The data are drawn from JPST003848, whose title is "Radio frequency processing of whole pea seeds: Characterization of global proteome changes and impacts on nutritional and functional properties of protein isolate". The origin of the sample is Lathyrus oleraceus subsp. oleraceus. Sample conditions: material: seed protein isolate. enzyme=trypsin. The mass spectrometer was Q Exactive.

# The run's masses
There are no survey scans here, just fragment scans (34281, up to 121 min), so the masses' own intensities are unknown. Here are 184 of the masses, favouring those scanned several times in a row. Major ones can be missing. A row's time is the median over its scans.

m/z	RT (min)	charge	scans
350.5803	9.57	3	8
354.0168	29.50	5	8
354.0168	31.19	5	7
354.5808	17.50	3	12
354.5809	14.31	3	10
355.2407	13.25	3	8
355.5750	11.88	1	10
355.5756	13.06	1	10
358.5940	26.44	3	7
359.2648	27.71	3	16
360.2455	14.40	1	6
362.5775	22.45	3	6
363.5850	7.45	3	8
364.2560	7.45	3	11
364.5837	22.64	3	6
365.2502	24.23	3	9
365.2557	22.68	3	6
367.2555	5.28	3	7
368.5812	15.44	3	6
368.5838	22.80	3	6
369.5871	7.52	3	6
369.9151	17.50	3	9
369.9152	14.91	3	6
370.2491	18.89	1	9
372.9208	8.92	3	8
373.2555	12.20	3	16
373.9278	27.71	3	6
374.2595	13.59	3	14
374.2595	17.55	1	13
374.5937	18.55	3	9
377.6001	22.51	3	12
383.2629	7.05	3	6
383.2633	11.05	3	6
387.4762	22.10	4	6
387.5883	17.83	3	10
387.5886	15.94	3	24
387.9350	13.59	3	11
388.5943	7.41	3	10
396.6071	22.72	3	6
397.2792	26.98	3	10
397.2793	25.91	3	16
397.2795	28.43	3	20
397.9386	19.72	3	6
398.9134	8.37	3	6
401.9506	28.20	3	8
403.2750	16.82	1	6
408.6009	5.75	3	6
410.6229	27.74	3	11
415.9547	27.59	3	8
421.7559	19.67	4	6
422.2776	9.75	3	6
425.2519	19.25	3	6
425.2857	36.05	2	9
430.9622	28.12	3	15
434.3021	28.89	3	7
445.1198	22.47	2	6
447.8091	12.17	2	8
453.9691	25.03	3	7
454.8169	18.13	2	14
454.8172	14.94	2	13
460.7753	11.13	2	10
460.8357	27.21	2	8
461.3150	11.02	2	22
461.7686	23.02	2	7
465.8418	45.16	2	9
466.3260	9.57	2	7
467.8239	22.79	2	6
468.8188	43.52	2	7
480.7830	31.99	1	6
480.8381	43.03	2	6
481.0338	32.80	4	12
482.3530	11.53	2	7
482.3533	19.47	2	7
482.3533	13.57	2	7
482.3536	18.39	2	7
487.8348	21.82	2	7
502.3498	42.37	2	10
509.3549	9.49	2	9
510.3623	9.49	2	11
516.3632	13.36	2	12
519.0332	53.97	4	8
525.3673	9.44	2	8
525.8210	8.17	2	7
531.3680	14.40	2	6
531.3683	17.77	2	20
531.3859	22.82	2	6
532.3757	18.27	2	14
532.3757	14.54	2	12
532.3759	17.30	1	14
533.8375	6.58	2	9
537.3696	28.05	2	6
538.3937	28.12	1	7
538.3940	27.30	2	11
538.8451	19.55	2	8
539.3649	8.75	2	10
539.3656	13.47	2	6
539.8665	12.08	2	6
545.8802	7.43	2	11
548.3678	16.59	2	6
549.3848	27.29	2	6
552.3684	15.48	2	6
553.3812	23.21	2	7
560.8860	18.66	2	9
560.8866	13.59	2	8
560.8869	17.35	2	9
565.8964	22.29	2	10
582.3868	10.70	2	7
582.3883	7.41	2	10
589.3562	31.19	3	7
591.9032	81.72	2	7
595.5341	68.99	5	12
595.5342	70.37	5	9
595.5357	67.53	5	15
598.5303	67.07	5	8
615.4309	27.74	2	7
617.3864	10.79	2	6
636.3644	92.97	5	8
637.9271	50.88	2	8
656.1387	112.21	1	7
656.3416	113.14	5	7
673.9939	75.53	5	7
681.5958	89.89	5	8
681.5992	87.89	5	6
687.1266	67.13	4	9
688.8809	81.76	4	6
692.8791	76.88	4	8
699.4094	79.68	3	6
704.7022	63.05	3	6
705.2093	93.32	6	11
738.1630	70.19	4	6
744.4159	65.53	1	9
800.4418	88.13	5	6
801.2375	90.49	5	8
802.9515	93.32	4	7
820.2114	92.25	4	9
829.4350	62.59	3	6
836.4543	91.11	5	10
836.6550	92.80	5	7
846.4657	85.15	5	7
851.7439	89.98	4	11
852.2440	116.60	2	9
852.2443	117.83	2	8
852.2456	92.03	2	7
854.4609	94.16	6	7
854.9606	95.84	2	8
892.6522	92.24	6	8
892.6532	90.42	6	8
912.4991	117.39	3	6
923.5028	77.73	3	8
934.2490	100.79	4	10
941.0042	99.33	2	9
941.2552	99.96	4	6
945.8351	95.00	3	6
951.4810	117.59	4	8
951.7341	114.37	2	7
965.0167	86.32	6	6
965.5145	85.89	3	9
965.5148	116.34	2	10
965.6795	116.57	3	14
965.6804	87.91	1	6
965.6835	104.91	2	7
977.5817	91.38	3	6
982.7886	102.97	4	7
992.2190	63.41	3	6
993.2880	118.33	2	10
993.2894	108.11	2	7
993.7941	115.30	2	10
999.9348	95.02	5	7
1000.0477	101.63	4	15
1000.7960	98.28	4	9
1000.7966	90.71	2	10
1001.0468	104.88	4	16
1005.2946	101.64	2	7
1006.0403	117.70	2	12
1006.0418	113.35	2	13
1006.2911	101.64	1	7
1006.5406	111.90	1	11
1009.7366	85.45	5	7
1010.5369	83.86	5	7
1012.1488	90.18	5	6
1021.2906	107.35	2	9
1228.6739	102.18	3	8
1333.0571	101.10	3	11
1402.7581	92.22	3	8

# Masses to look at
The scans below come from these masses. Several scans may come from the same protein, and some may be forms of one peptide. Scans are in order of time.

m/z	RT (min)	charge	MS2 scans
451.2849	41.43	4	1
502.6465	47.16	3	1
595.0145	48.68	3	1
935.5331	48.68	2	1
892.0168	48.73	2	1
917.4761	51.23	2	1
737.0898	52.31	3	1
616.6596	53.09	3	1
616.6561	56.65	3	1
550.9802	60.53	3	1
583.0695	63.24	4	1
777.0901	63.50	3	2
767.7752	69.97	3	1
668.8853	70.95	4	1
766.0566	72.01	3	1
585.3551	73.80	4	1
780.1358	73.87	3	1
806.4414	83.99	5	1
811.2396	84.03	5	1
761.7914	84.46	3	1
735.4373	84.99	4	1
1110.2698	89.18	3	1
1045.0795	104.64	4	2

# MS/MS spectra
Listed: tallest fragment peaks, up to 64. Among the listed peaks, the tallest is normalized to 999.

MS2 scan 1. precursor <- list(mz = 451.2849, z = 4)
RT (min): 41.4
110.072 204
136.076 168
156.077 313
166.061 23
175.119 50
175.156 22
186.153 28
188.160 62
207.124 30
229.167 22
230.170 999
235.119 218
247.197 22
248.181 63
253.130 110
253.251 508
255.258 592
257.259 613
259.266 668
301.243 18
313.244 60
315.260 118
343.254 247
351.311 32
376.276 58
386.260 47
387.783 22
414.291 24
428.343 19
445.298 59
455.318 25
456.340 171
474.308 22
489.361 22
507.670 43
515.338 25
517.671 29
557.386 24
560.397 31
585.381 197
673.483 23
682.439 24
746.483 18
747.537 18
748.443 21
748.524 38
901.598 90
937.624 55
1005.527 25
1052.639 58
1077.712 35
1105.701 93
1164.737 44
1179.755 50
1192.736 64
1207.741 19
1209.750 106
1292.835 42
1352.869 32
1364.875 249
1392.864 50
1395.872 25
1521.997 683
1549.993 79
Assigned peaks:
* 156.077 = y1 +H
* 253.130 = y2 +P
* 343.254 = b1 +[TMT6plex]-L
* 456.340 = b2 +L
* 585.381 = b3 +E
* 748.443 = b4 +Y
* 1105.701 = b5 +K[TMT6plex]
* 1192.736 = b6 +S
* 1549.993 = b7 +K[TMT6plex]
* 235.119 = y2-H2O
* 315.260 = a1
* 428.343 = a2
* 557.386 = a3
* 1077.712 = a5
* 1164.737 = a6
* 1521.997 = a7
* 110.072 = imm(H)
* 136.076 = imm(Y)
* 230.170 = whole tag
Call: [TMT6plex]-LLEYK[TMT6plex]SK[TMT6plex]PH
How sure: high, 99%

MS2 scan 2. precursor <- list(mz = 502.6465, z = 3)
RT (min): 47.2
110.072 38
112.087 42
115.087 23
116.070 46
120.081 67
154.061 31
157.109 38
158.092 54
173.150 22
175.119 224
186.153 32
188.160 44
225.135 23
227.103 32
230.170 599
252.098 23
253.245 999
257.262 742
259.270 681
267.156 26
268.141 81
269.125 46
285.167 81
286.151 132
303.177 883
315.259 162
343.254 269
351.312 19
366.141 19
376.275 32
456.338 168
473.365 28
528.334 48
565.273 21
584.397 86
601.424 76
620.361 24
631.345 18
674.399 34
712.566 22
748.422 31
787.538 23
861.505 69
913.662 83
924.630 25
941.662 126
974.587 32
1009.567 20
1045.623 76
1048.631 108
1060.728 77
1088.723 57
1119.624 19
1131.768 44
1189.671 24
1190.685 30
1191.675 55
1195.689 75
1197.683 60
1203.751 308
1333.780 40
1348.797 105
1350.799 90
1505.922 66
Assigned peaks:
* 175.119 = y1 +R
* 303.177 = y2 +Q
* 565.273 = y4 +FD
* 343.254 = b1 +[TMT6plex]-L
* 456.338 = b2 +L
* 584.397 = b3 +Q
* 941.662 = b4 +K[TMT6plex]
* 1088.723 = b5 +F
* 1203.751 = b6 +D
* 157.109 = y1-H2O
* 158.092 = y1-NH3
* 285.167 = y2-H2O
* 286.151 = y2-NH3
* 924.630 = b4-NH3
* 315.259 = a1
* 913.662 = a4
* 1060.728 = a5
* 1505.922 = p
* 620.361 = internal K[TMT6plex]FD
* 748.422 = internal QK[TMT6plex]FD
* 112.087 = imm(R-NH3)
* 120.081 = imm(F)
* 230.170 = whole tag
Call: [TMT6plex]-LLQK[TMT6plex]FDQR
How sure: high, 99%

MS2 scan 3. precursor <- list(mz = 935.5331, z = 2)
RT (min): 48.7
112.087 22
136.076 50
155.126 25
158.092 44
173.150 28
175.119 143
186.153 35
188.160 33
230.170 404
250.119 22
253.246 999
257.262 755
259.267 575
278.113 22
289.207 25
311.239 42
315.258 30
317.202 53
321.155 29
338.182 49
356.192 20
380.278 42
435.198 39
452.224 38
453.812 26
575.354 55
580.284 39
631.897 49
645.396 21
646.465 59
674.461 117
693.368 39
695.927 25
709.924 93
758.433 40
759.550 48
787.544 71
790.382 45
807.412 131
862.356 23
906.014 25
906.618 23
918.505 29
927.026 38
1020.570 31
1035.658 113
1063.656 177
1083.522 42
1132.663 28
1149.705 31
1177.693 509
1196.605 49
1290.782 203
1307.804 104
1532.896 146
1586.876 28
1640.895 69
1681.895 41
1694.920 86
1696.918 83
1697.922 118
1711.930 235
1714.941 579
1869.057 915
Assigned peaks:
* 175.119 = y1 +R
* 338.182 = y2 +Y
* 452.224 = y3 +N
* 580.284 = y4 +Q
* 693.368 = y5 +L
* 807.412 = y6 +N
* 1083.522 = y8 +FE
* 1196.605 = y9 +I
* 317.202 = b1 +[TMT6plex]-S
* 674.461 = b2 +K[TMT6plex]
* 787.544 = b3 +I
* 1063.656 = b5 +FE
* 1177.693 = b6 +N
* 1290.782 = b7 +L
* 709.924 = b8++ +Q
* 1532.896 = b9 +N
* 158.092 = y1-NH3
* 321.155 = y2-NH3
* 435.198 = y3-NH3
* 790.382 = y6-NH3
* 758.433 = b9-NH3++
* 289.207 = a1
* 646.465 = a2
* 759.550 = a3
* 1035.658 = a5
* 1149.705 = a6
* 927.026 = p-NH3++
* 356.192 = internal NLQ
* 112.087 = imm(R-NH3)
* 136.076 = imm(Y)
* 230.170 = whole tag
Call: [TMT6plex]-SK[TMT6plex]IFENLQNYR
How sure: high, 99%

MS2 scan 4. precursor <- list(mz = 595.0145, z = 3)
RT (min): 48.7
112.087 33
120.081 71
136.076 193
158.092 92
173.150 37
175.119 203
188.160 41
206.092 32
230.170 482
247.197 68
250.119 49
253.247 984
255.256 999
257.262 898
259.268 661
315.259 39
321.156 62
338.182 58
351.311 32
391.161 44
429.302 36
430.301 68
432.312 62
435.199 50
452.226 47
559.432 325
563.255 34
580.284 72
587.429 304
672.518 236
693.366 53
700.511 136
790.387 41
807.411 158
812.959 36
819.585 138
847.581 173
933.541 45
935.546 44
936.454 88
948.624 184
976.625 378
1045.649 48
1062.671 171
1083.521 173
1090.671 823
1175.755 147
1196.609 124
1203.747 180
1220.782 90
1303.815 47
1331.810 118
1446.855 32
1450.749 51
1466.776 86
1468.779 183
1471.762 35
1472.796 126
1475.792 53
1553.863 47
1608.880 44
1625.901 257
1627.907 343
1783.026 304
Compared with scan 3, the neutral mass is about 87.03 Da lighter. The peaks in common include scan 3's y1, y2, y3, y4, y5, y6, y8 and y9. Shifted by that mass: scan 3's b2 to 587.429 (b1 here), b3 to 700.511 (b2 here), b5 to 976.625 (b4 here), b6 to 1090.671 (b5 here), b7 to 1203.747 (b6 here).
Assigned peaks:
* 175.119 = y1 +R
* 338.182 = y2 +Y
* 452.226 = y3 +N
* 580.284 = y4 +Q
* 693.366 = y5 +L
* 807.411 = y6 +N
* 936.454 = y7 +E
* 1083.521 = y8 +F
* 1196.609 = y9 +I
* 587.429 = b1 +[TMT6plex]-K[TMT6plex]
* 700.511 = b2 +I
* 847.581 = b3 +F
* 976.625 = b4 +E
* 1090.671 = b5 +N
* 1203.747 = b6 +L
* 1331.810 = b7 +Q
* 158.092 = y1-NH3
* 321.156 = y2-NH3
* 435.199 = y3-NH3
* 563.255 = y4-NH3
* 790.387 = y6-NH3
* 559.432 = a1
* 672.518 = a2
* 819.585 = a3
* 948.624 = a4
* 1062.671 = a5
* 1175.755 = a6
* 1303.815 = a7
* 1783.026 = p
* 391.161 = internal FEN
* 112.087 = imm(R-NH3)
* 120.081 = imm(F)
* 136.076 = imm(Y)
* 230.170 = whole tag
Call: [TMT6plex]-K[TMT6plex]IFENLQNYR
How sure: high, 99%

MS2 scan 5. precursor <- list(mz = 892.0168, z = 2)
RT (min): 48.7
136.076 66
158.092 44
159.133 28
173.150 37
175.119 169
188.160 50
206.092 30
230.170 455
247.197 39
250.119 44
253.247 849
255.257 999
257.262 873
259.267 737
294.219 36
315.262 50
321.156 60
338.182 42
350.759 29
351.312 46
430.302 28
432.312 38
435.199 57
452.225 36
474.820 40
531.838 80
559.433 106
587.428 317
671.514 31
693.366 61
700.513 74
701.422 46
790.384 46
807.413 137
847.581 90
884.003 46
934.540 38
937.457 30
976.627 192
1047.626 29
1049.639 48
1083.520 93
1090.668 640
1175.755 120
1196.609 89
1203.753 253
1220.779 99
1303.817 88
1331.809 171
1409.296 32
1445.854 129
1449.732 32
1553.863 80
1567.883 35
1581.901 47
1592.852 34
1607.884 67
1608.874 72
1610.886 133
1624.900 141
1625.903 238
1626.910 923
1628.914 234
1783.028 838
Same neutral mass as scan 4, in a different charge state and at about the same time. The peaks in common include scan 4's b7, y1, y2, y3, y5, y6, y8 and y9.
Assigned peaks:
* 175.119 = y1 +R
* 338.182 = y2 +Y
* 452.225 = y3 +N
* 693.366 = y5 +LQ
* 807.413 = y6 +N
* 1083.520 = y8 +FE
* 1196.609 = y9 +I
* 587.428 = b1 +[TMT6plex]-K[TMT6plex]
* 700.513 = b2 +I
* 847.581 = b3 +F
* 976.627 = b4 +E
* 1090.668 = b5 +N
* 1203.753 = b6 +L
* 1331.809 = b7 +Q
* 1445.854 = b8 +N
* 158.092 = y1-NH3
* 321.156 = y2-NH3
* 435.199 = y3-NH3
* 790.384 = y6-NH3
* 559.433 = a1
* 1175.755 = a6
* 1303.817 = a7
* 1783.028 = p
* 136.076 = imm(Y)
* 230.170 = whole tag
Call: [TMT6plex]-K[TMT6plex]IFENLQNYR
How sure: high, 99%

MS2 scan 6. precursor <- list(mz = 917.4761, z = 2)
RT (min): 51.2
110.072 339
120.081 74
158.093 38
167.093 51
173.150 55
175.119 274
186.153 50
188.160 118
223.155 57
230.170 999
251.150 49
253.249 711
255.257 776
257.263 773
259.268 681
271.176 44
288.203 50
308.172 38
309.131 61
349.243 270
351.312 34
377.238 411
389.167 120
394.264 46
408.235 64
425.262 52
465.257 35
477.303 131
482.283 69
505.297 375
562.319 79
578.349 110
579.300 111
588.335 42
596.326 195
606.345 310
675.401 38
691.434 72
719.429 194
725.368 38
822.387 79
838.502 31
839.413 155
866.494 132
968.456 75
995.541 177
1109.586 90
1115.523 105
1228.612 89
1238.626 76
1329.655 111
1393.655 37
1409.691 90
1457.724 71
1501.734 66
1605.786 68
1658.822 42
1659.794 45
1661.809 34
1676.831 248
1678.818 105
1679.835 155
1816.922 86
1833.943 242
Assigned peaks:
* 175.119 = y1 +R
* 288.203 = y2 +I
* 425.262 = y3 +H
* 482.283 = y4 +G
* 596.326 = y5 +N
* 725.368 = y6 +E
* 839.413 = y7 +N
* 968.456 = y8 +E
* 1115.523 = y9 +F
* 1228.612 = y10 +L
* 1329.655 = y11 +T
* 1457.724 = y12 +Q
* 377.238 = b1 +[TMT6plex]-F
* 505.297 = b2 +Q
* 606.345 = b3 +T
* 719.429 = b4 +L
* 866.494 = b5 +F
* 995.541 = b6 +E
* 1109.586 = b7 +N
* 1238.626 = b8 +E
* 1409.691 = b10 +NG
* 158.093 = y1-NH3
* 271.176 = y2-NH3
* 408.235 = y3-NH3
* 465.257 = y4-NH3
* 579.300 = y5-NH3
* 822.387 = y7-NH3
* 588.335 = b3-H2O
* 349.243 = a1
* 477.303 = a2
* 578.349 = a3
* 691.434 = a4
* 838.502 = a5
* 1833.943 = p
* 223.155 = internal HI-CO
* 251.150 = internal HI
* 308.172 = internal GHI
* 309.131 = internal NGH
* 110.072 = imm(H)
* 120.081 = imm(F)
* 230.170 = whole tag
Call: [TMT6plex]-FQTLFENENGHIR
How sure: high, 99%

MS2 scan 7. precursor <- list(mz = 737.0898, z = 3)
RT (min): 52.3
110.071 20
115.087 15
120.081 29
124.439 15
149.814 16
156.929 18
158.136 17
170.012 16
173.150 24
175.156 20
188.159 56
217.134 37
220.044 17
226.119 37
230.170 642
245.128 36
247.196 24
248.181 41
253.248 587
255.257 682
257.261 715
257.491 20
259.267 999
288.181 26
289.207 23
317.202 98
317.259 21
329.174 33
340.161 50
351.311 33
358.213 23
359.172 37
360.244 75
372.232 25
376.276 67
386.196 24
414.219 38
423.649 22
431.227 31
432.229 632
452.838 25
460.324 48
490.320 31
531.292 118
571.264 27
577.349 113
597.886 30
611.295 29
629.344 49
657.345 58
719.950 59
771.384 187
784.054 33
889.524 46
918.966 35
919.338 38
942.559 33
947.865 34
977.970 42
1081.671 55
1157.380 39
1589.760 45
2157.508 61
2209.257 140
Assigned peaks:
* 376.276 = y1 +K[TMT6plex]
* 490.320 = y2 +N
* 577.349 = y3 +S
* 1081.671 = y5 +FK[TMT6plex]
* 597.886 = y6++ +I
* 719.950 = y8++ +PF
* 889.524 = y11++ +PQN
* 317.202 = b1 +[TMT6plex]-S
* 432.229 = b2 +D
* 657.345 = b4 +PQ
* 771.384 = b5 +N
* 414.219 = b2-H2O
* 289.207 = a1
* 629.344 = a4
* 2209.257 = p
* 340.161 = internal PQN
* 358.213 = internal PFI
* 359.172 = internal NPF
* 120.081 = imm(F)
* 230.170 = whole tag
Call: [TMT6plex]-SDPQNPFIFK[TMT6plex]SNK[TMT6plex]
How sure: high, 99%

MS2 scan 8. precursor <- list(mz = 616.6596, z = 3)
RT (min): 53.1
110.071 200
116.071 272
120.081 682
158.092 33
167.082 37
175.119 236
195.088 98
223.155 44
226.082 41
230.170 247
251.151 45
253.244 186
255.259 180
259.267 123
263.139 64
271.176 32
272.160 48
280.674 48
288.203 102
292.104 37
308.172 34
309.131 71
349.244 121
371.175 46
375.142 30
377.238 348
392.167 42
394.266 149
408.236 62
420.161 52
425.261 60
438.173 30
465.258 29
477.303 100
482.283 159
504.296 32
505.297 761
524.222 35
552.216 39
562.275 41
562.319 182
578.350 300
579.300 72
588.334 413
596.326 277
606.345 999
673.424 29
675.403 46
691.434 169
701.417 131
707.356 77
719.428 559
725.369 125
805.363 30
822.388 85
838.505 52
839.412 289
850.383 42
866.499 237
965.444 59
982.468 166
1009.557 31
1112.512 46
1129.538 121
Relative to scan 6, this peptide measures about 14.02 Da heavier. Shared peaks include that scan's b5, y1, y2, y3, y4, y5, y6 and y7. Moved by the same mass: scan 6's b6 to 1009.557, y8 to 982.468, y9 to 1129.538.
Assigned peaks:
* 175.119 = y1 +R
* 288.203 = y2 +I
* 425.261 = y3 +H
* 482.283 = y4 +G
* 596.326 = y5 +N
* 725.369 = y6 +E
* 839.412 = y7 +N
* 982.468 = y8 +E[Methyl]
* 1129.538 = y9 +F
* 377.238 = b1 +[TMT6plex]-F
* 505.297 = b2 +Q
* 606.345 = b3 +T
* 719.428 = b4 +L
* 866.499 = b5 +F
* 1009.557 = b6 +E[Methyl]
* 158.092 = y1-NH3
* 271.176 = y2-NH3
* 408.236 = y3-NH3
* 465.258 = y4-NH3
* 579.300 = y5-NH3
* 707.356 = y6-H2O
* 822.388 = y7-NH3
* 965.444 = y8-NH3
* 1112.512 = y9-NH3
* 588.334 = b3-H2O
* 701.417 = b4-H2O
* 349.244 = a1
* 477.303 = a2
* 578.350 = a3
* 691.434 = a4
* 838.505 = a5
* 195.088 = internal GH
* 223.155 = internal HI-CO
* 251.151 = internal HI
* 308.172 = internal GHI
* 309.131 = internal NGH
* 438.173 = internal ENGH
* 110.071 = imm(H)
* 120.081 = imm(F)
* 230.170 = whole tag
Call: [TMT6plex]-FQTLFE[Methyl]NENGHIR
How sure: fairly high, 90%

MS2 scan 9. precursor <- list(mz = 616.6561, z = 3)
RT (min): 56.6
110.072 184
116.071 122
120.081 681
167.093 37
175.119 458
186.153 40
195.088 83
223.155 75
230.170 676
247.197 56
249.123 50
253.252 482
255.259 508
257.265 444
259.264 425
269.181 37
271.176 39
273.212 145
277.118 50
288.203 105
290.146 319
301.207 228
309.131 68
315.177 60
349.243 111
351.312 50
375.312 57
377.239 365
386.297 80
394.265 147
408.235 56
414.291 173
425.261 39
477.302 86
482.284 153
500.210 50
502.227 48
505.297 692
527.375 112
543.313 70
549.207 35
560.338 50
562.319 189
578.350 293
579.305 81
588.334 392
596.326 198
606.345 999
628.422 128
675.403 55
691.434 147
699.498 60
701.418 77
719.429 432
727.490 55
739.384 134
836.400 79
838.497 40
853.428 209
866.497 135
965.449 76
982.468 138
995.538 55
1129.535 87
The same precursor as scan 8, but 4 min later. A modification may sit on another residue here, which would move the fragments between the two sites. Shared peaks include scan 8's b5, y1, y2, y3, y4, y5, y8 and y9.
Assigned peaks:
* 175.119 = y1 +R
* 288.203 = y2 +I
* 425.261 = y3 +H
* 482.284 = y4 +G
* 596.326 = y5 +N
* 739.384 = y6 +E[Methyl]
* 853.428 = y7 +N
* 982.468 = y8 +E
* 1129.535 = y9 +F
* 377.239 = b1 +[TMT6plex]-F
* 505.297 = b2 +Q
* 606.345 = b3 +T
* 719.429 = b4 +L
* 866.497 = b5 +F
* 995.538 = b6 +E
* 271.176 = y2-NH3
* 408.235 = y3-NH3
* 579.305 = y5-NH3
* 836.400 = y7-NH3
* 965.449 = y8-NH3
* 588.334 = b3-H2O
* 701.418 = b4-H2O
* 349.243 = a1
* 477.302 = a2
* 578.350 = a3
* 691.434 = a4
* 838.497 = a5
* 167.093 = internal GH-CO
* 195.088 = internal GH
* 249.123 = internal FE-CO
* 277.118 = internal FE
* 309.131 = internal NGH
* 110.072 = imm(H)
* 120.081 = imm(F)
* 230.170 = whole tag
Call: [TMT6plex]-FQTLFENE[Methyl]NGHIR
How sure: fairly high, 90%

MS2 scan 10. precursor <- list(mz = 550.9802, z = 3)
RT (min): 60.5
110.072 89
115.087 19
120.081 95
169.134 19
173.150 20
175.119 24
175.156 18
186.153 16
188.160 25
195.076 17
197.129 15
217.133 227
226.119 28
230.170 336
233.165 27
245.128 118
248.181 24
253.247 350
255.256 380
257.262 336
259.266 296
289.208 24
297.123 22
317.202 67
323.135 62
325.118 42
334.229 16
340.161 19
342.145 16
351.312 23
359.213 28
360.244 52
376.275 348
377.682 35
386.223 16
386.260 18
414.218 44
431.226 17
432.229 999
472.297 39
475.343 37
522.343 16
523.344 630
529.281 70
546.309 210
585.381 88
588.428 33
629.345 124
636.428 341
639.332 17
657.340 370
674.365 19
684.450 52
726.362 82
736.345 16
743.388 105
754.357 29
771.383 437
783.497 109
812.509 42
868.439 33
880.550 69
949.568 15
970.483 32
Compared with scan 7, this peptide measures about 558.33 Da lighter. Shared peaks include that scan's b1, b2, b4, b5 and y1. Moved by the same mass: scan 7's y5 to 523.344 (y2 here).
Assigned peaks:
* 376.275 = y1 +K[TMT6plex]
* 523.344 = y2 +F
* 636.428 = y3 +I
* 783.497 = y4 +F
* 880.550 = y5 +P
* 317.202 = b1 +[TMT6plex]-S
* 432.229 = b2 +D
* 529.281 = b3 +P
* 657.340 = b4 +Q
* 771.383 = b5 +N
* 868.439 = b6 +P
* 414.218 = b2-H2O
* 639.332 = b4-H2O
* 754.357 = b5-NH3
* 289.208 = a1
* 629.345 = a4
* 743.388 = a5
* 217.133 = internal PF-CO
* 226.119 = internal PQ
* 245.128 = internal PF
* 340.161 = internal PQN
* 120.081 = imm(F)
* 230.170 = whole tag
Call: [TMT6plex]-SDPQNPFIFK[TMT6plex]
How sure: high, 99%

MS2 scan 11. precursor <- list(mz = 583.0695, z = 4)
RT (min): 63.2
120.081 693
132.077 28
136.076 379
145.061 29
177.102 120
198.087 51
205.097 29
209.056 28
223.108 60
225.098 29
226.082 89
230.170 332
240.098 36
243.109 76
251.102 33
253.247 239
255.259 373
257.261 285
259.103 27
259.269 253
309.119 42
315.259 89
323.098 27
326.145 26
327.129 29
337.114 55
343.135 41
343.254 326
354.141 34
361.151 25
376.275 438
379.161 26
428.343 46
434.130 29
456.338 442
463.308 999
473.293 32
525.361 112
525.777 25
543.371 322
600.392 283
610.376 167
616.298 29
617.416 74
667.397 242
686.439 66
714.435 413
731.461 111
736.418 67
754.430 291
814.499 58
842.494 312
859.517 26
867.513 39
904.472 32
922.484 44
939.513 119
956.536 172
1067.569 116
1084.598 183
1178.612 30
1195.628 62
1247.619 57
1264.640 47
Assigned peaks:
* 376.275 = y1 +K[TMT6plex]
* 463.308 = y2 +S
* 610.376 = y3 +F
* 667.397 = y4 +G
* 754.430 = y5 +S
* 867.513 = y6 +L
* 343.254 = b1 +[TMT6plex]-L
* 456.338 = b2 +L
* 543.371 = b3 +S
* 600.392 = b4 +G
* 714.435 = b5 +N
* 842.494 = b6 +Q
* 956.536 = b7 +N
* 1084.598 = b8 +Q
* 736.418 = y5-H2O
* 525.361 = b3-H2O
* 939.513 = b7-NH3
* 1067.569 = b8-NH3
* 1195.628 = b9-NH3
* 315.259 = a1
* 428.343 = a2
* 686.439 = a5
* 814.499 = a6
* 145.061 = internal SG
* 177.102 = internal GF-CO
* 205.097 = internal GF
* 223.108 = internal SY-CO
* 243.109 = internal NQ
* 251.102 = internal SY
* 259.103 = internal SGN
* 361.151 = internal QSY-H2O
* 379.161 = internal QSY
* 120.081 = imm(F)
* 136.076 = imm(Y)
* 230.170 = whole tag
Call: [TMT6plex]-LLSGNQNQQSYLSGFSK[TMT6plex]
How sure: high, 99%

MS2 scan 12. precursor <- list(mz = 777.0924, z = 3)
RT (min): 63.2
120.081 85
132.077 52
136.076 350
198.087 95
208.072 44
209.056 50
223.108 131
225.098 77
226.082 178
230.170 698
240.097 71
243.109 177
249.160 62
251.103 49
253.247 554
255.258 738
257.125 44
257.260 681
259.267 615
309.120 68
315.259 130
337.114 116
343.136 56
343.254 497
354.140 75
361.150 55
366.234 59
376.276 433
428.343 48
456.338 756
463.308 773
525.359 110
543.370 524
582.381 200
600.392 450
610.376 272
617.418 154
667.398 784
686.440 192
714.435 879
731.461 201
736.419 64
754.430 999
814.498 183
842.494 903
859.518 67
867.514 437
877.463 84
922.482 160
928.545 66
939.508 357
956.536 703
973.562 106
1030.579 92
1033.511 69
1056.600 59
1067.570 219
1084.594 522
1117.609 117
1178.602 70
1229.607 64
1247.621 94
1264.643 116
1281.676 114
The same neutral mass as scan 11, at another charge and at about the same time. Recurring here: that scan's b7, b8, y1, y2, y3, y4, y5 and y6.
Assigned peaks:
* 376.276 = y1 +K[TMT6plex]
* 463.308 = y2 +S
* 610.376 = y3 +F
* 667.398 = y4 +G
* 754.430 = y5 +S
* 867.514 = y6 +L
* 1030.579 = y7 +Y
* 1117.609 = y8 +S
* 343.254 = b1 +[TMT6plex]-L
* 456.338 = b2 +L
* 543.370 = b3 +S
* 600.392 = b4 +G
* 714.435 = b5 +N
* 842.494 = b6 +Q
* 956.536 = b7 +N
* 1084.594 = b8 +Q
* 736.419 = y5-H2O
* 525.359 = b3-H2O
* 582.381 = b4-H2O
* 939.508 = b7-NH3
* 1067.570 = b8-NH3
* 1281.676 = b10-H2O
* 315.259 = a1
* 428.343 = a2
* 686.440 = a5
* 814.498 = a6
* 928.545 = a7
* 1056.600 = a8
* 223.108 = internal SY-CO
* 243.109 = internal NQ
* 251.103 = internal SY
* 257.125 = internal QQ
* 120.081 = imm(F)
* 136.076 = imm(Y)
* 230.170 = whole tag
Call: [TMT6plex]-LLSGNQNQQSYLSGFSK[TMT6plex]
How sure: high, 99%

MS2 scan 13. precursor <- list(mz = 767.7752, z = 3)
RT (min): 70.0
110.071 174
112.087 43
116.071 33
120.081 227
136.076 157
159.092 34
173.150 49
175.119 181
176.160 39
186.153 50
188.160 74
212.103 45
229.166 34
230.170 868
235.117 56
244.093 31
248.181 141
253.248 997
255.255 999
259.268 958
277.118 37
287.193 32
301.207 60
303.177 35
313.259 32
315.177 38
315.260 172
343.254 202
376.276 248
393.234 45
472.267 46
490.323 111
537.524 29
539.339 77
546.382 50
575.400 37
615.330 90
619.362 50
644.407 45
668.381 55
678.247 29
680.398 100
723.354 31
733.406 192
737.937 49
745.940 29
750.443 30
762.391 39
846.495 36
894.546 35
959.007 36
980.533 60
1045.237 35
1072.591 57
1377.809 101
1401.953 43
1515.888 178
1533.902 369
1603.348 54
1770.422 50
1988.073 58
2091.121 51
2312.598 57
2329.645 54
Assigned peaks:
* 376.276 = y1 +K[TMT6plex]
* 539.339 = y2 +Y
* 668.381 = y3 +E
* 894.546 = y5 +LL
* 343.254 = b1 +[TMT6plex]-I
* 490.323 = b2 +F
* 619.362 = b3 +E
* 733.406 = b4 +N
* 846.495 = b5 +L
* 315.260 = a1
* 112.087 = imm(R-NH3)
* 120.081 = imm(F)
* 136.076 = imm(Y)
* 230.170 = whole tag
Call: [TMT6plex]-IFENLQNYRLLEYK[TMT6plex]
How sure: high, 99%

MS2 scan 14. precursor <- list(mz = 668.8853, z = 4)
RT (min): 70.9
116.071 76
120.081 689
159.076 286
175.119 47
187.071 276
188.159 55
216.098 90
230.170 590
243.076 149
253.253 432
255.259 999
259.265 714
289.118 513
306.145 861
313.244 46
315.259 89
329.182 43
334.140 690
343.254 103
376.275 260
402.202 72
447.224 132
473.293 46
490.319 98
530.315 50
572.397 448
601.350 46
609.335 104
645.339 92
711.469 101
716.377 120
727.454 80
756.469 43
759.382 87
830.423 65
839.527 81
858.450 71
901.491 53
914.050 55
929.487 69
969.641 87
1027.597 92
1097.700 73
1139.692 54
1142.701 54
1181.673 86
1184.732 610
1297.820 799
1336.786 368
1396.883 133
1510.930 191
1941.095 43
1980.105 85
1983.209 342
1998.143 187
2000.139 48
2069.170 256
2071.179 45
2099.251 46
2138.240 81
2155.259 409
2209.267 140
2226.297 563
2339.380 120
Assigned peaks:
* 376.275 = y1 +K[TMT6plex]
* 572.397 = y3 +PV
* 969.641 = y6 +IQR
* 1097.700 = y7 +Q
* 1184.732 = y8 +S
* 1297.820 = y9 +I
* 1396.883 = y10 +V
* 1510.930 = y11 +N
* 1941.095 = y14 +DK[Lactyl]D
* 2069.170 = y16 +AG
* 711.469 = y4-NH3
* 839.527 = y5-NH3
* 1980.105 = y15-H2O
* 830.423 = b6-NH3
* 329.182 = internal ISQ
* 120.081 = imm(F)
* 230.170 = whole tag
Call: [TMT6plex]-NFLAGDK[Lactyl]DNVISQIQRPVK[TMT6plex]
How sure: medium, 65%

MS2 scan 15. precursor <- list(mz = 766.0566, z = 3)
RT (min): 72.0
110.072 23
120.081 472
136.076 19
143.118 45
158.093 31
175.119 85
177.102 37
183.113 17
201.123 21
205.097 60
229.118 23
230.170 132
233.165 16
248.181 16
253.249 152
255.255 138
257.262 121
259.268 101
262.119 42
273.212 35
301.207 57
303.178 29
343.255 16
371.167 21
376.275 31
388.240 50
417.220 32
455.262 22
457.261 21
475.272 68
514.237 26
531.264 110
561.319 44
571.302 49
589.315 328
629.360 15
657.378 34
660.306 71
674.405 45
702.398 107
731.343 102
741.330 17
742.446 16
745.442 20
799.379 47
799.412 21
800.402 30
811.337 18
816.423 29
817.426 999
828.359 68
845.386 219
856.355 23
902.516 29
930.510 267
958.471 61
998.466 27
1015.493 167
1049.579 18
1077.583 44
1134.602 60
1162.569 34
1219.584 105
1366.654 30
Assigned peaks:
* 175.119 = y1 +R
* 303.178 = y2 +Q
* 417.220 = y3 +N
* 531.264 = y4 +N
* 660.306 = y5 +E
* 731.343 = y6 +A
* 845.386 = y7 +N
* 958.471 = y8 +I
* 1015.493 = y9 +G
* 1162.569 = y10 +F
* 1219.584 = y11 +G
* 1366.654 = y12 +F
* 301.207 = b1 +[TMT6plex]-A
* 388.240 = b2 +S
* 475.272 = b3 +S
* 589.315 = b4 +N
* 702.398 = b5 +L
* 817.426 = b6 +D
* 930.510 = b7 +L
* 1077.583 = b8 +F
* 1134.602 = b9 +G
* 158.093 = y1-NH3
* 514.237 = y4-NH3
* 828.359 = y7-NH3
* 457.261 = b3-H2O
* 571.302 = b4-H2O
* 799.412 = b6-H2O
* 800.402 = b6-NH3
* 273.212 = a1
* 561.319 = a4
* 674.405 = a5
* 902.516 = a7
* 1049.579 = a8
* 177.102 = internal FG-CO
* 201.123 = internal LD-CO
* 205.097 = internal FG
* 229.118 = internal LD
* 262.119 = internal GFG
* 120.081 = imm(F)
* 230.170 = whole tag
Call: [TMT6plex]-ASSNLDLFGFGINAENNQR
How sure: high, 99%

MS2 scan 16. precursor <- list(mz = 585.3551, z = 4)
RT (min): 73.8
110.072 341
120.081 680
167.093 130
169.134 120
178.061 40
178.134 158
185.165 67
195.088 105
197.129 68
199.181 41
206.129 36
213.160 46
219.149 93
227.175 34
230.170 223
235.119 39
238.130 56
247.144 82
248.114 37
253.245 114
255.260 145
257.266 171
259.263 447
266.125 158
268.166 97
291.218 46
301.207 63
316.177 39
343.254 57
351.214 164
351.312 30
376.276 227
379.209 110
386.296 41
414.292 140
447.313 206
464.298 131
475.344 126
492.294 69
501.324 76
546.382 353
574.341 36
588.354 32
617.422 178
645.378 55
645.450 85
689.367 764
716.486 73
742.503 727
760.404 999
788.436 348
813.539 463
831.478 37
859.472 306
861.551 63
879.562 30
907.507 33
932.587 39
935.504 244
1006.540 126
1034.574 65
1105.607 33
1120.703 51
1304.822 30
Assigned peaks:
* 447.313 = y2 +K[TMT6plex]A
* 546.382 = y3 +V
* 617.422 = y4 +A
* 716.486 = y5 +V
* 813.539 = y6 +P
* 1304.822 = y11
* 343.254 = b1 +[TMT6plex]-L
* 574.341 = b4 +SSG
* 689.367 = b5 +D
* 788.436 = b6 +V
* 935.504 = b7 +F
* 1034.574 = b8 +V
* 907.507 = a7
* 266.125 = internal AGH
* 268.166 = internal PVA
* 379.209 = internal LAGH
* 110.072 = imm(H)
* 120.081 = imm(F)
* 230.170 = whole tag
Call: [TMT6plex]-LSSGDVFVILAGHPVAVK[TMT6plex]A
How sure: high, 98%

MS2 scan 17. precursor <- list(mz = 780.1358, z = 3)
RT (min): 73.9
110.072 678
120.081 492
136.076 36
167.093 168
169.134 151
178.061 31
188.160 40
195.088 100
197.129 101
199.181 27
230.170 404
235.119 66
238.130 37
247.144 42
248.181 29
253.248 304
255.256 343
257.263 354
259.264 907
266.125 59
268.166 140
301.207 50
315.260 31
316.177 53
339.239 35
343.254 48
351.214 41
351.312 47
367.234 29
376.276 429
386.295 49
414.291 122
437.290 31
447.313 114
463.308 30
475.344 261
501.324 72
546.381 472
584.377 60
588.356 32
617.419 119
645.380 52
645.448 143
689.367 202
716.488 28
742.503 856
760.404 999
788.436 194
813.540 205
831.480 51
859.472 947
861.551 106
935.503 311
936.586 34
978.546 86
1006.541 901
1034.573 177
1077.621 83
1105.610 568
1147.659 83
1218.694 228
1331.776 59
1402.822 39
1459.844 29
The same neutral mass as scan 16, at another charge and at about the same time. The peaks in common include scan 16's b6, b7, b8, y2, y3, y4, y5 and y6.
Assigned peaks:
* 447.313 = y2 +K[TMT6plex]A
* 546.381 = y3 +V
* 617.419 = y4 +A
* 716.488 = y5 +V
* 813.540 = y6 +P
* 343.254 = b1 +[TMT6plex]-L
* 689.367 = b5
* 788.436 = b6 +V
* 935.503 = b7 +F
* 1034.573 = b8 +V
* 1147.659 = b9 +I
* 1331.776 = b11 +LA
* 315.260 = a1
* 266.125 = internal AGH
* 268.166 = internal PVA
* 367.234 = internal PVAV
* 110.072 = imm(H)
* 120.081 = imm(F)
* 230.170 = whole tag
Call: [TMT6plex]-LSSGDVFVILAGHPVAVK[TMT6plex]A
How sure: high, 98%

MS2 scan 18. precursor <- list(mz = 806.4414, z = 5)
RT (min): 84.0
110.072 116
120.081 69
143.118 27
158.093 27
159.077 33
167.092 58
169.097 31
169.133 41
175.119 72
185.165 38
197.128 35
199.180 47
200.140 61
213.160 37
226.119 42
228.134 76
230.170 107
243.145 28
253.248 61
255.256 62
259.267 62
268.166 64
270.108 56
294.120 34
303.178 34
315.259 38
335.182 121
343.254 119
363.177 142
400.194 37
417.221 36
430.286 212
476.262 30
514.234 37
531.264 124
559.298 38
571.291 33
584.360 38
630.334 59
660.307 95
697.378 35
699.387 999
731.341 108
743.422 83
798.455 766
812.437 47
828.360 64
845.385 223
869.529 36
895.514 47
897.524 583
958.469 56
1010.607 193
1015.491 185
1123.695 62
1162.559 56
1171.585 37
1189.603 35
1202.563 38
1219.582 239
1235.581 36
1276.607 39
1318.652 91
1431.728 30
Compared with scan 15, this peptide measures about 1732.02 Da heavier. Shared peaks include scan 15's y4, y5, y6, y7, y8, y9, y10 and y11.
Assigned peaks:
* 175.119 = y1 +R
* 303.178 = y2 +Q
* 417.221 = y3 +N
* 531.264 = y4 +N
* 660.307 = y5 +E
* 731.341 = y6 +A
* 845.385 = y7 +N
* 958.469 = y8 +I
* 1015.491 = y9 +G
* 1162.559 = y10 +F
* 1219.582 = y11 +G
* 158.093 = y1-NH3
* 400.194 = y3-NH3
* 514.234 = y4-NH3
* 828.360 = y7-NH3
* 1202.563 = y11-NH3
* 226.119 = internal PAG
* 363.177 = internal PAGH
* 559.298 = internal PAGHPV
* 110.072 = imm(H)
* 120.081 = imm(F)
* 230.170 = whole tag
Call: [TMT6plex]-GDVFVIPAGHPVSVK[TMT6plex]ASSNLDLFGFGINAENNQR
How sure: fairly high, 90%

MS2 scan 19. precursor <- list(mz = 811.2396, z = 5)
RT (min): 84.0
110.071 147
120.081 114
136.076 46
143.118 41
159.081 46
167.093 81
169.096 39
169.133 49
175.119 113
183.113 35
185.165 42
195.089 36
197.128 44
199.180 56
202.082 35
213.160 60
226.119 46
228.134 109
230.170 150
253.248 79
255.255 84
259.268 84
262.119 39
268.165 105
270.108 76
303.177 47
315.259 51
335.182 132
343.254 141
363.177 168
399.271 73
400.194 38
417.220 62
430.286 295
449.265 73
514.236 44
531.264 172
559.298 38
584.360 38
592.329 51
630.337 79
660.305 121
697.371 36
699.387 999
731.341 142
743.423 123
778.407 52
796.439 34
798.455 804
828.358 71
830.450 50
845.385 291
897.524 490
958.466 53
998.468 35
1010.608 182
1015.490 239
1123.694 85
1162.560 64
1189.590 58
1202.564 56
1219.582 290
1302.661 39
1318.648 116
Assigned peaks:
* 175.119 = y1 +R
* 303.177 = y2 +Q
* 417.220 = y3 +N
* 531.264 = y4 +N
* 660.305 = y5 +E
* 731.341 = y6 +A
* 845.385 = y7 +N
* 958.466 = y8 +I
* 1015.490 = y9 +G
* 1162.560 = y10 +F
* 1219.582 = y11 +G
* 830.450 = y21+++
* 697.371 = b14++
* 400.194 = y3-NH3
* 514.236 = y4-NH3
* 828.358 = y7-NH3
* 998.468 = y9-NH3
* 1202.564 = y11-NH3
* 183.113 = b2-H2O
* 262.119 = internal GFG
* 268.165 = internal PVA
* 363.177 = internal AGHP
* 110.071 = imm(H)
* 120.081 = imm(F)
* 230.170 = whole tag
Call: LSSGDVFVILAGHPVAVK[TMT6plex]ASSNLDLLGFGINAENNQR
How sure: fairly high, 90%

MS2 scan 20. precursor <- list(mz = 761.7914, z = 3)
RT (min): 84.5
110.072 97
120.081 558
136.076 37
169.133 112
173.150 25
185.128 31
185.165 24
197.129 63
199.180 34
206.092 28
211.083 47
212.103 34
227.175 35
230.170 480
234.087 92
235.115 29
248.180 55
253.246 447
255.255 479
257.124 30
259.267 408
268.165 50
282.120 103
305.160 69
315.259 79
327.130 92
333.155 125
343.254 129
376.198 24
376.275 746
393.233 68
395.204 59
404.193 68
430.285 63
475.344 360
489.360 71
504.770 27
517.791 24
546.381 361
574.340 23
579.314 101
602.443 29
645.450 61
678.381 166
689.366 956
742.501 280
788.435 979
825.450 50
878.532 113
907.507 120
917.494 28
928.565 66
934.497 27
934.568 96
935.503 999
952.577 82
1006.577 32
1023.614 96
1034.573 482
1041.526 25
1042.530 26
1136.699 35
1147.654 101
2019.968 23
Relative to scan 17, the neutral mass is about 55.03 Da lighter. Shared peaks include that scan's b1, b5, b6, b7, b8 and b9.
Assigned peaks:
* 376.275 = y1 +K[TMT6plex]
* 475.344 = y2 +V
* 546.381 = y3 +A
* 645.450 = y4 +V
* 742.501 = y5 +P
* 952.577 = y7 +GH[Oxidation]
* 1023.614 = y8 +A
* 1136.699 = y9 +L
* 343.254 = b1 +[TMT6plex]-L
* 430.285 = b2 +S
* 574.340 = b4 +SG
* 689.366 = b5 +D
* 788.435 = b6 +V
* 935.503 = b7 +F
* 1034.573 = b8 +V
* 1147.654 = b9 +I
* 878.532 = y6-NH3
* 917.494 = b7-H2O
* 315.259 = a1
* 907.507 = a7
* 1006.577 = a8
* 169.133 = internal PV-CO
* 185.128 = internal LA
* 197.129 = internal PV
* 199.180 = internal IL-CO
* 211.083 = internal GH[Oxidation]
* 227.175 = internal IL
* 268.165 = internal PVA
* 282.120 = internal AGH[Oxidation]
* 395.204 = internal LAGH[Oxidation]
* 110.072 = imm(H)
* 120.081 = imm(F)
* 230.170 = whole tag
Call: [TMT6plex]-LSSGDVFVILAGH[Oxidation]PVAVK[TMT6plex]
How sure: medium, 75%

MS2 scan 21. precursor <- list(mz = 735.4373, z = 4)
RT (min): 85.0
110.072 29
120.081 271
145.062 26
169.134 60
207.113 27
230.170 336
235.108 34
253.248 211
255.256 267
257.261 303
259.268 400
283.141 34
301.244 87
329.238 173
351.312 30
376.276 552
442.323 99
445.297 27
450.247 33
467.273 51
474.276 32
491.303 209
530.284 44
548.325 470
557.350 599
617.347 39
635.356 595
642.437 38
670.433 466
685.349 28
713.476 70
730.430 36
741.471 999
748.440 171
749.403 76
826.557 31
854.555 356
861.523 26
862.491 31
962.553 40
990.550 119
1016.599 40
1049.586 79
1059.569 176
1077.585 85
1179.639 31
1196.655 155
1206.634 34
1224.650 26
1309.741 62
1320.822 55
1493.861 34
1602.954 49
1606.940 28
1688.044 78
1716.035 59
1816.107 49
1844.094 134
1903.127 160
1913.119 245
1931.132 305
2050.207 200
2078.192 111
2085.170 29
Assigned peaks:
* 376.276 = y1 +K[TMT6plex]
* 491.303 = y2 +N[Deamidated]
* 548.325 = y3 +G
* 635.356 = y4 +S
* 748.440 = y5 +L
* 861.523 = y6 +L
* 2085.170 = y17
* 329.238 = b1 +[TMT6plex]-V
* 442.323 = b2 +L
* 557.350 = b3 +D
* 670.433 = b4 +L
* 741.471 = b5 +A
* 854.555 = b6 +I
* 1320.822 = b10
* 1602.954 = b13 +PGQ
* 1716.035 = b14 +L
* 1844.094 = b15 +Q
* 1931.132 = b16 +S
* 2078.192 = b17 +F
* 474.276 = y2-NH3
* 617.347 = y4-H2O
* 730.430 = y5-H2O
* 1913.119 = b16-H2O
* 301.244 = a1
* 642.437 = a4
* 713.476 = a5
* 826.557 = a6
* 1688.044 = a14
* 1816.107 = a15
* 1903.127 = a16
* 2050.207 = a17
* 145.062 = internal SG
* 207.113 = internal SF-CO
* 235.108 = internal SF
* 283.141 = internal PGQ
* 467.273 = internal PVNR
* 120.081 = imm(F)
* 230.170 = whole tag
Call: [TMT6plex]-VLDLAIPVNRPGQLQSFLLSGN[Deamidated]K[TMT6plex]
How sure: high, 99%

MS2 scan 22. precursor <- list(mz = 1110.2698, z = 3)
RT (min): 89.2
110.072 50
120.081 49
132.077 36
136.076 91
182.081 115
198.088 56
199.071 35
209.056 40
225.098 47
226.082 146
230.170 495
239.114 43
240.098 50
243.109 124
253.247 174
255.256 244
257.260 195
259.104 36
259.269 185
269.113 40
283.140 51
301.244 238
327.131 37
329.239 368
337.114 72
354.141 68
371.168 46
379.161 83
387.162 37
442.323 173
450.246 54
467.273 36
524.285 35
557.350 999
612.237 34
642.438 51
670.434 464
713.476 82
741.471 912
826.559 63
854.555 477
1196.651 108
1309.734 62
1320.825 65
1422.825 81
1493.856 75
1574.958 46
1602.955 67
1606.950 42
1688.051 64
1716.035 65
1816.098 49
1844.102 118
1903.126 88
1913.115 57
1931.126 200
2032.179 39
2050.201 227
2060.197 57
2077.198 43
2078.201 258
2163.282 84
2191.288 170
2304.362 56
Assigned peaks:
* 182.081 = y1 +Y
* 269.113 = y2 +S
* 329.239 = b1 +[TMT6plex]-V
* 442.323 = b2 +L
* 557.350 = b3 +D
* 670.434 = b4 +L
* 741.471 = b5 +A
* 854.555 = b6 +I
* 1320.825 = b10
* 1602.955 = b13 +PGQ
* 1716.035 = b14 +L
* 1844.102 = b15 +Q
* 1931.126 = b16 +S
* 2078.201 = b17 +F
* 2191.288 = b18 +L
* 2304.362 = b19 +L
* 379.161 = y3-H2O
* 1913.115 = b16-H2O
* 2060.197 = b17-H2O
* 301.244 = a1
* 642.438 = a4
* 713.476 = a5
* 826.559 = a6
* 1574.958 = a13
* 1688.051 = a14
* 1816.098 = a15
* 1903.126 = a16
* 2050.201 = a17
* 2163.282 = a18
* 243.109 = internal NQ
* 259.104 = internal SGN
* 283.140 = internal PGQ
* 371.168 = internal QNQ
* 387.162 = internal SGNQ
* 467.273 = internal PVNR
* 524.285 = internal PGQLQ
* 120.081 = imm(F)
* 136.076 = imm(Y)
* 230.170 = whole tag
Call: [TMT6plex]-VLDLAIPVNRPGQLQSFLLSGNQNQQSY
How sure: high, 99%

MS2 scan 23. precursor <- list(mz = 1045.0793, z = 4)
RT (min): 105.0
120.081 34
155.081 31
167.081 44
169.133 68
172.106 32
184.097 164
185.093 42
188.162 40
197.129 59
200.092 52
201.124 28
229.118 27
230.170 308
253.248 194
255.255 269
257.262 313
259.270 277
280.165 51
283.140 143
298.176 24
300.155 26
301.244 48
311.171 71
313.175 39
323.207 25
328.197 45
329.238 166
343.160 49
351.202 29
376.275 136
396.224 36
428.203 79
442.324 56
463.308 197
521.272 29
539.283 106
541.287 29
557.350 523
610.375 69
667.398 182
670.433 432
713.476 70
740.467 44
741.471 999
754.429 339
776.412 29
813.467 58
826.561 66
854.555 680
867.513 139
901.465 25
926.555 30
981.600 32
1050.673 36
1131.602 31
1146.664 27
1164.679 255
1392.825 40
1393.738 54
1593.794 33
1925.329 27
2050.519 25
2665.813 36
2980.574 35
Against scan 22, the neutral mass is about 848.50 Da heavier. The peaks in common include scan 22's b1, b2, b3, b4, b5 and b6.
Assigned peaks:
* 376.275 = y1 +K[TMT6plex]
* 463.308 = y2 +S
* 610.375 = y3 +F
* 667.398 = y4 +G
* 754.429 = y5 +S
* 867.513 = y6 +L
* 329.238 = b1 +[TMT6plex]-V
* 442.324 = b2 +L
* 557.350 = b3 +D
* 670.433 = b4 +L
* 741.471 = b5 +A
* 854.555 = b6 +I
* 1050.673 = b8 +PV
* 301.244 = a1
* 713.476 = a5
* 826.561 = a6
* 155.081 = internal PG
* 169.133 = internal PV-CO
* 197.129 = internal PV
* 201.124 = internal LS
* 229.118 = internal LD
* 283.140 = internal PGQ
* 300.155 = internal DLA
* 311.171 = internal PVN
* 396.224 = internal PGQL
* 120.081 = imm(F)
* 230.170 = whole tag
Call: [TMT6plex]-VLDLAIPVNRPGQLQSFLLSGNQNQQSYLSGFSK[TMT6plex]
How sure: fairly high, 90%

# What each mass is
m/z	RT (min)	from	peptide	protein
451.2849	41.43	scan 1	[TMT6plex]-LLEYK[TMT6plex]SK[TMT6plex]PH	Vicilin (P13918)
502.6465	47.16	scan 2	[TMT6plex]-LLQK[TMT6plex]FDQR	Vicilin (P13918)
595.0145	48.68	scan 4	[TMT6plex]-K[TMT6plex]IFENLQNYR	Vicilin (P13918)
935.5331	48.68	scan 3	[TMT6plex]-SK[TMT6plex]IFENLQNYR	Vicilin (P13918)
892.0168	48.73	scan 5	[TMT6plex]-K[TMT6plex]IFENLQNYR	Vicilin (P13918)
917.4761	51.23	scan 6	[TMT6plex]-FQTLFENENGHIR	Vicilin (P13918)
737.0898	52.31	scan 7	[TMT6plex]-SDPQNPFIFK[TMT6plex]SNK[TMT6plex]	Vicilin (P13918)
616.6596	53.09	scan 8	[TMT6plex]-FQTLFE[Methyl]NENGHIR	Vicilin (P13918)
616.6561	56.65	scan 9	[TMT6plex]-FQTLFENE[Methyl]NGHIR	Vicilin (P13918)
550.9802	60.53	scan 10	[TMT6plex]-SDPQNPFIFK[TMT6plex]	Vicilin (P13918)
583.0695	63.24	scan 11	[TMT6plex]-LLSGNQNQQSYLSGFSK[TMT6plex]	a variant or close relative of Vicilin (P13918)
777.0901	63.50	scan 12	[TMT6plex]-LLSGNQNQQSYLSGFSK[TMT6plex]	a variant or close relative of Vicilin (P13918)
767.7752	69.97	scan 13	[TMT6plex]-IFENLQNYRLLEYK[TMT6plex]	Vicilin (P13918)
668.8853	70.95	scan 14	[TMT6plex]-NFLAGDK[Lactyl]DNVISQIQRPVK[TMT6plex] (uncertain)	a variant or close relative of Vicilin (P13918), if the peptide is right
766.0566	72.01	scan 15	[TMT6plex]-ASSNLDLFGFGINAENNQR	a variant or close relative of Vicilin (P13918)
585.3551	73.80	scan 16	[TMT6plex]-LSSGDVFVILAGHPVAVK[TMT6plex]A	a variant or close relative of Vicilin (P13918)
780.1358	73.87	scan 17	[TMT6plex]-LSSGDVFVILAGHPVAVK[TMT6plex]A	a variant or close relative of Vicilin (P13918)
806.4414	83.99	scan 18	[TMT6plex]-GDVFVIPAGHPVSVK[TMT6plex]ASSNLDLFGFGINAENNQR	a variant or close relative of Vicilin (P13918)
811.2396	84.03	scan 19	LSSGDVFVILAGHPVAVK[TMT6plex]ASSNLDLLGFGINAENNQR	a variant or close relative of Vicilin (P13918)
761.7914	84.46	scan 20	[TMT6plex]-LSSGDVFVILAGH[Oxidation]PVAVK[TMT6plex] (uncertain)	a variant or close relative of Vicilin (P13918), if the peptide is right
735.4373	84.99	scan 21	[TMT6plex]-VLDLAIPVNRPGQLQSFLLSGN[Deamidated]K[TMT6plex]	a variant or close relative of Vicilin (P13918)
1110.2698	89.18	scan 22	[TMT6plex]-VLDLAIPVNRPGQLQSFLLSGNQNQQSY	a variant or close relative of Vicilin (P13918)
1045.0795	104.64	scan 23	[TMT6plex]-VLDLAIPVNRPGQLQSFLLSGNQNQQSYLSGFSK[TMT6plex]	a variant or close relative of Vicilin (P13918)

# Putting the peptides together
- Scans 1, 2, 3, 4, 5, 6, 7, 8, 9, 10, 11, 12, 13, 15, 16, 17, 18, 19, 21, 22 and 23: 16 peptides of Vicilin (P13918) or of its close relatives. Scans 14 and 20 may belong here too.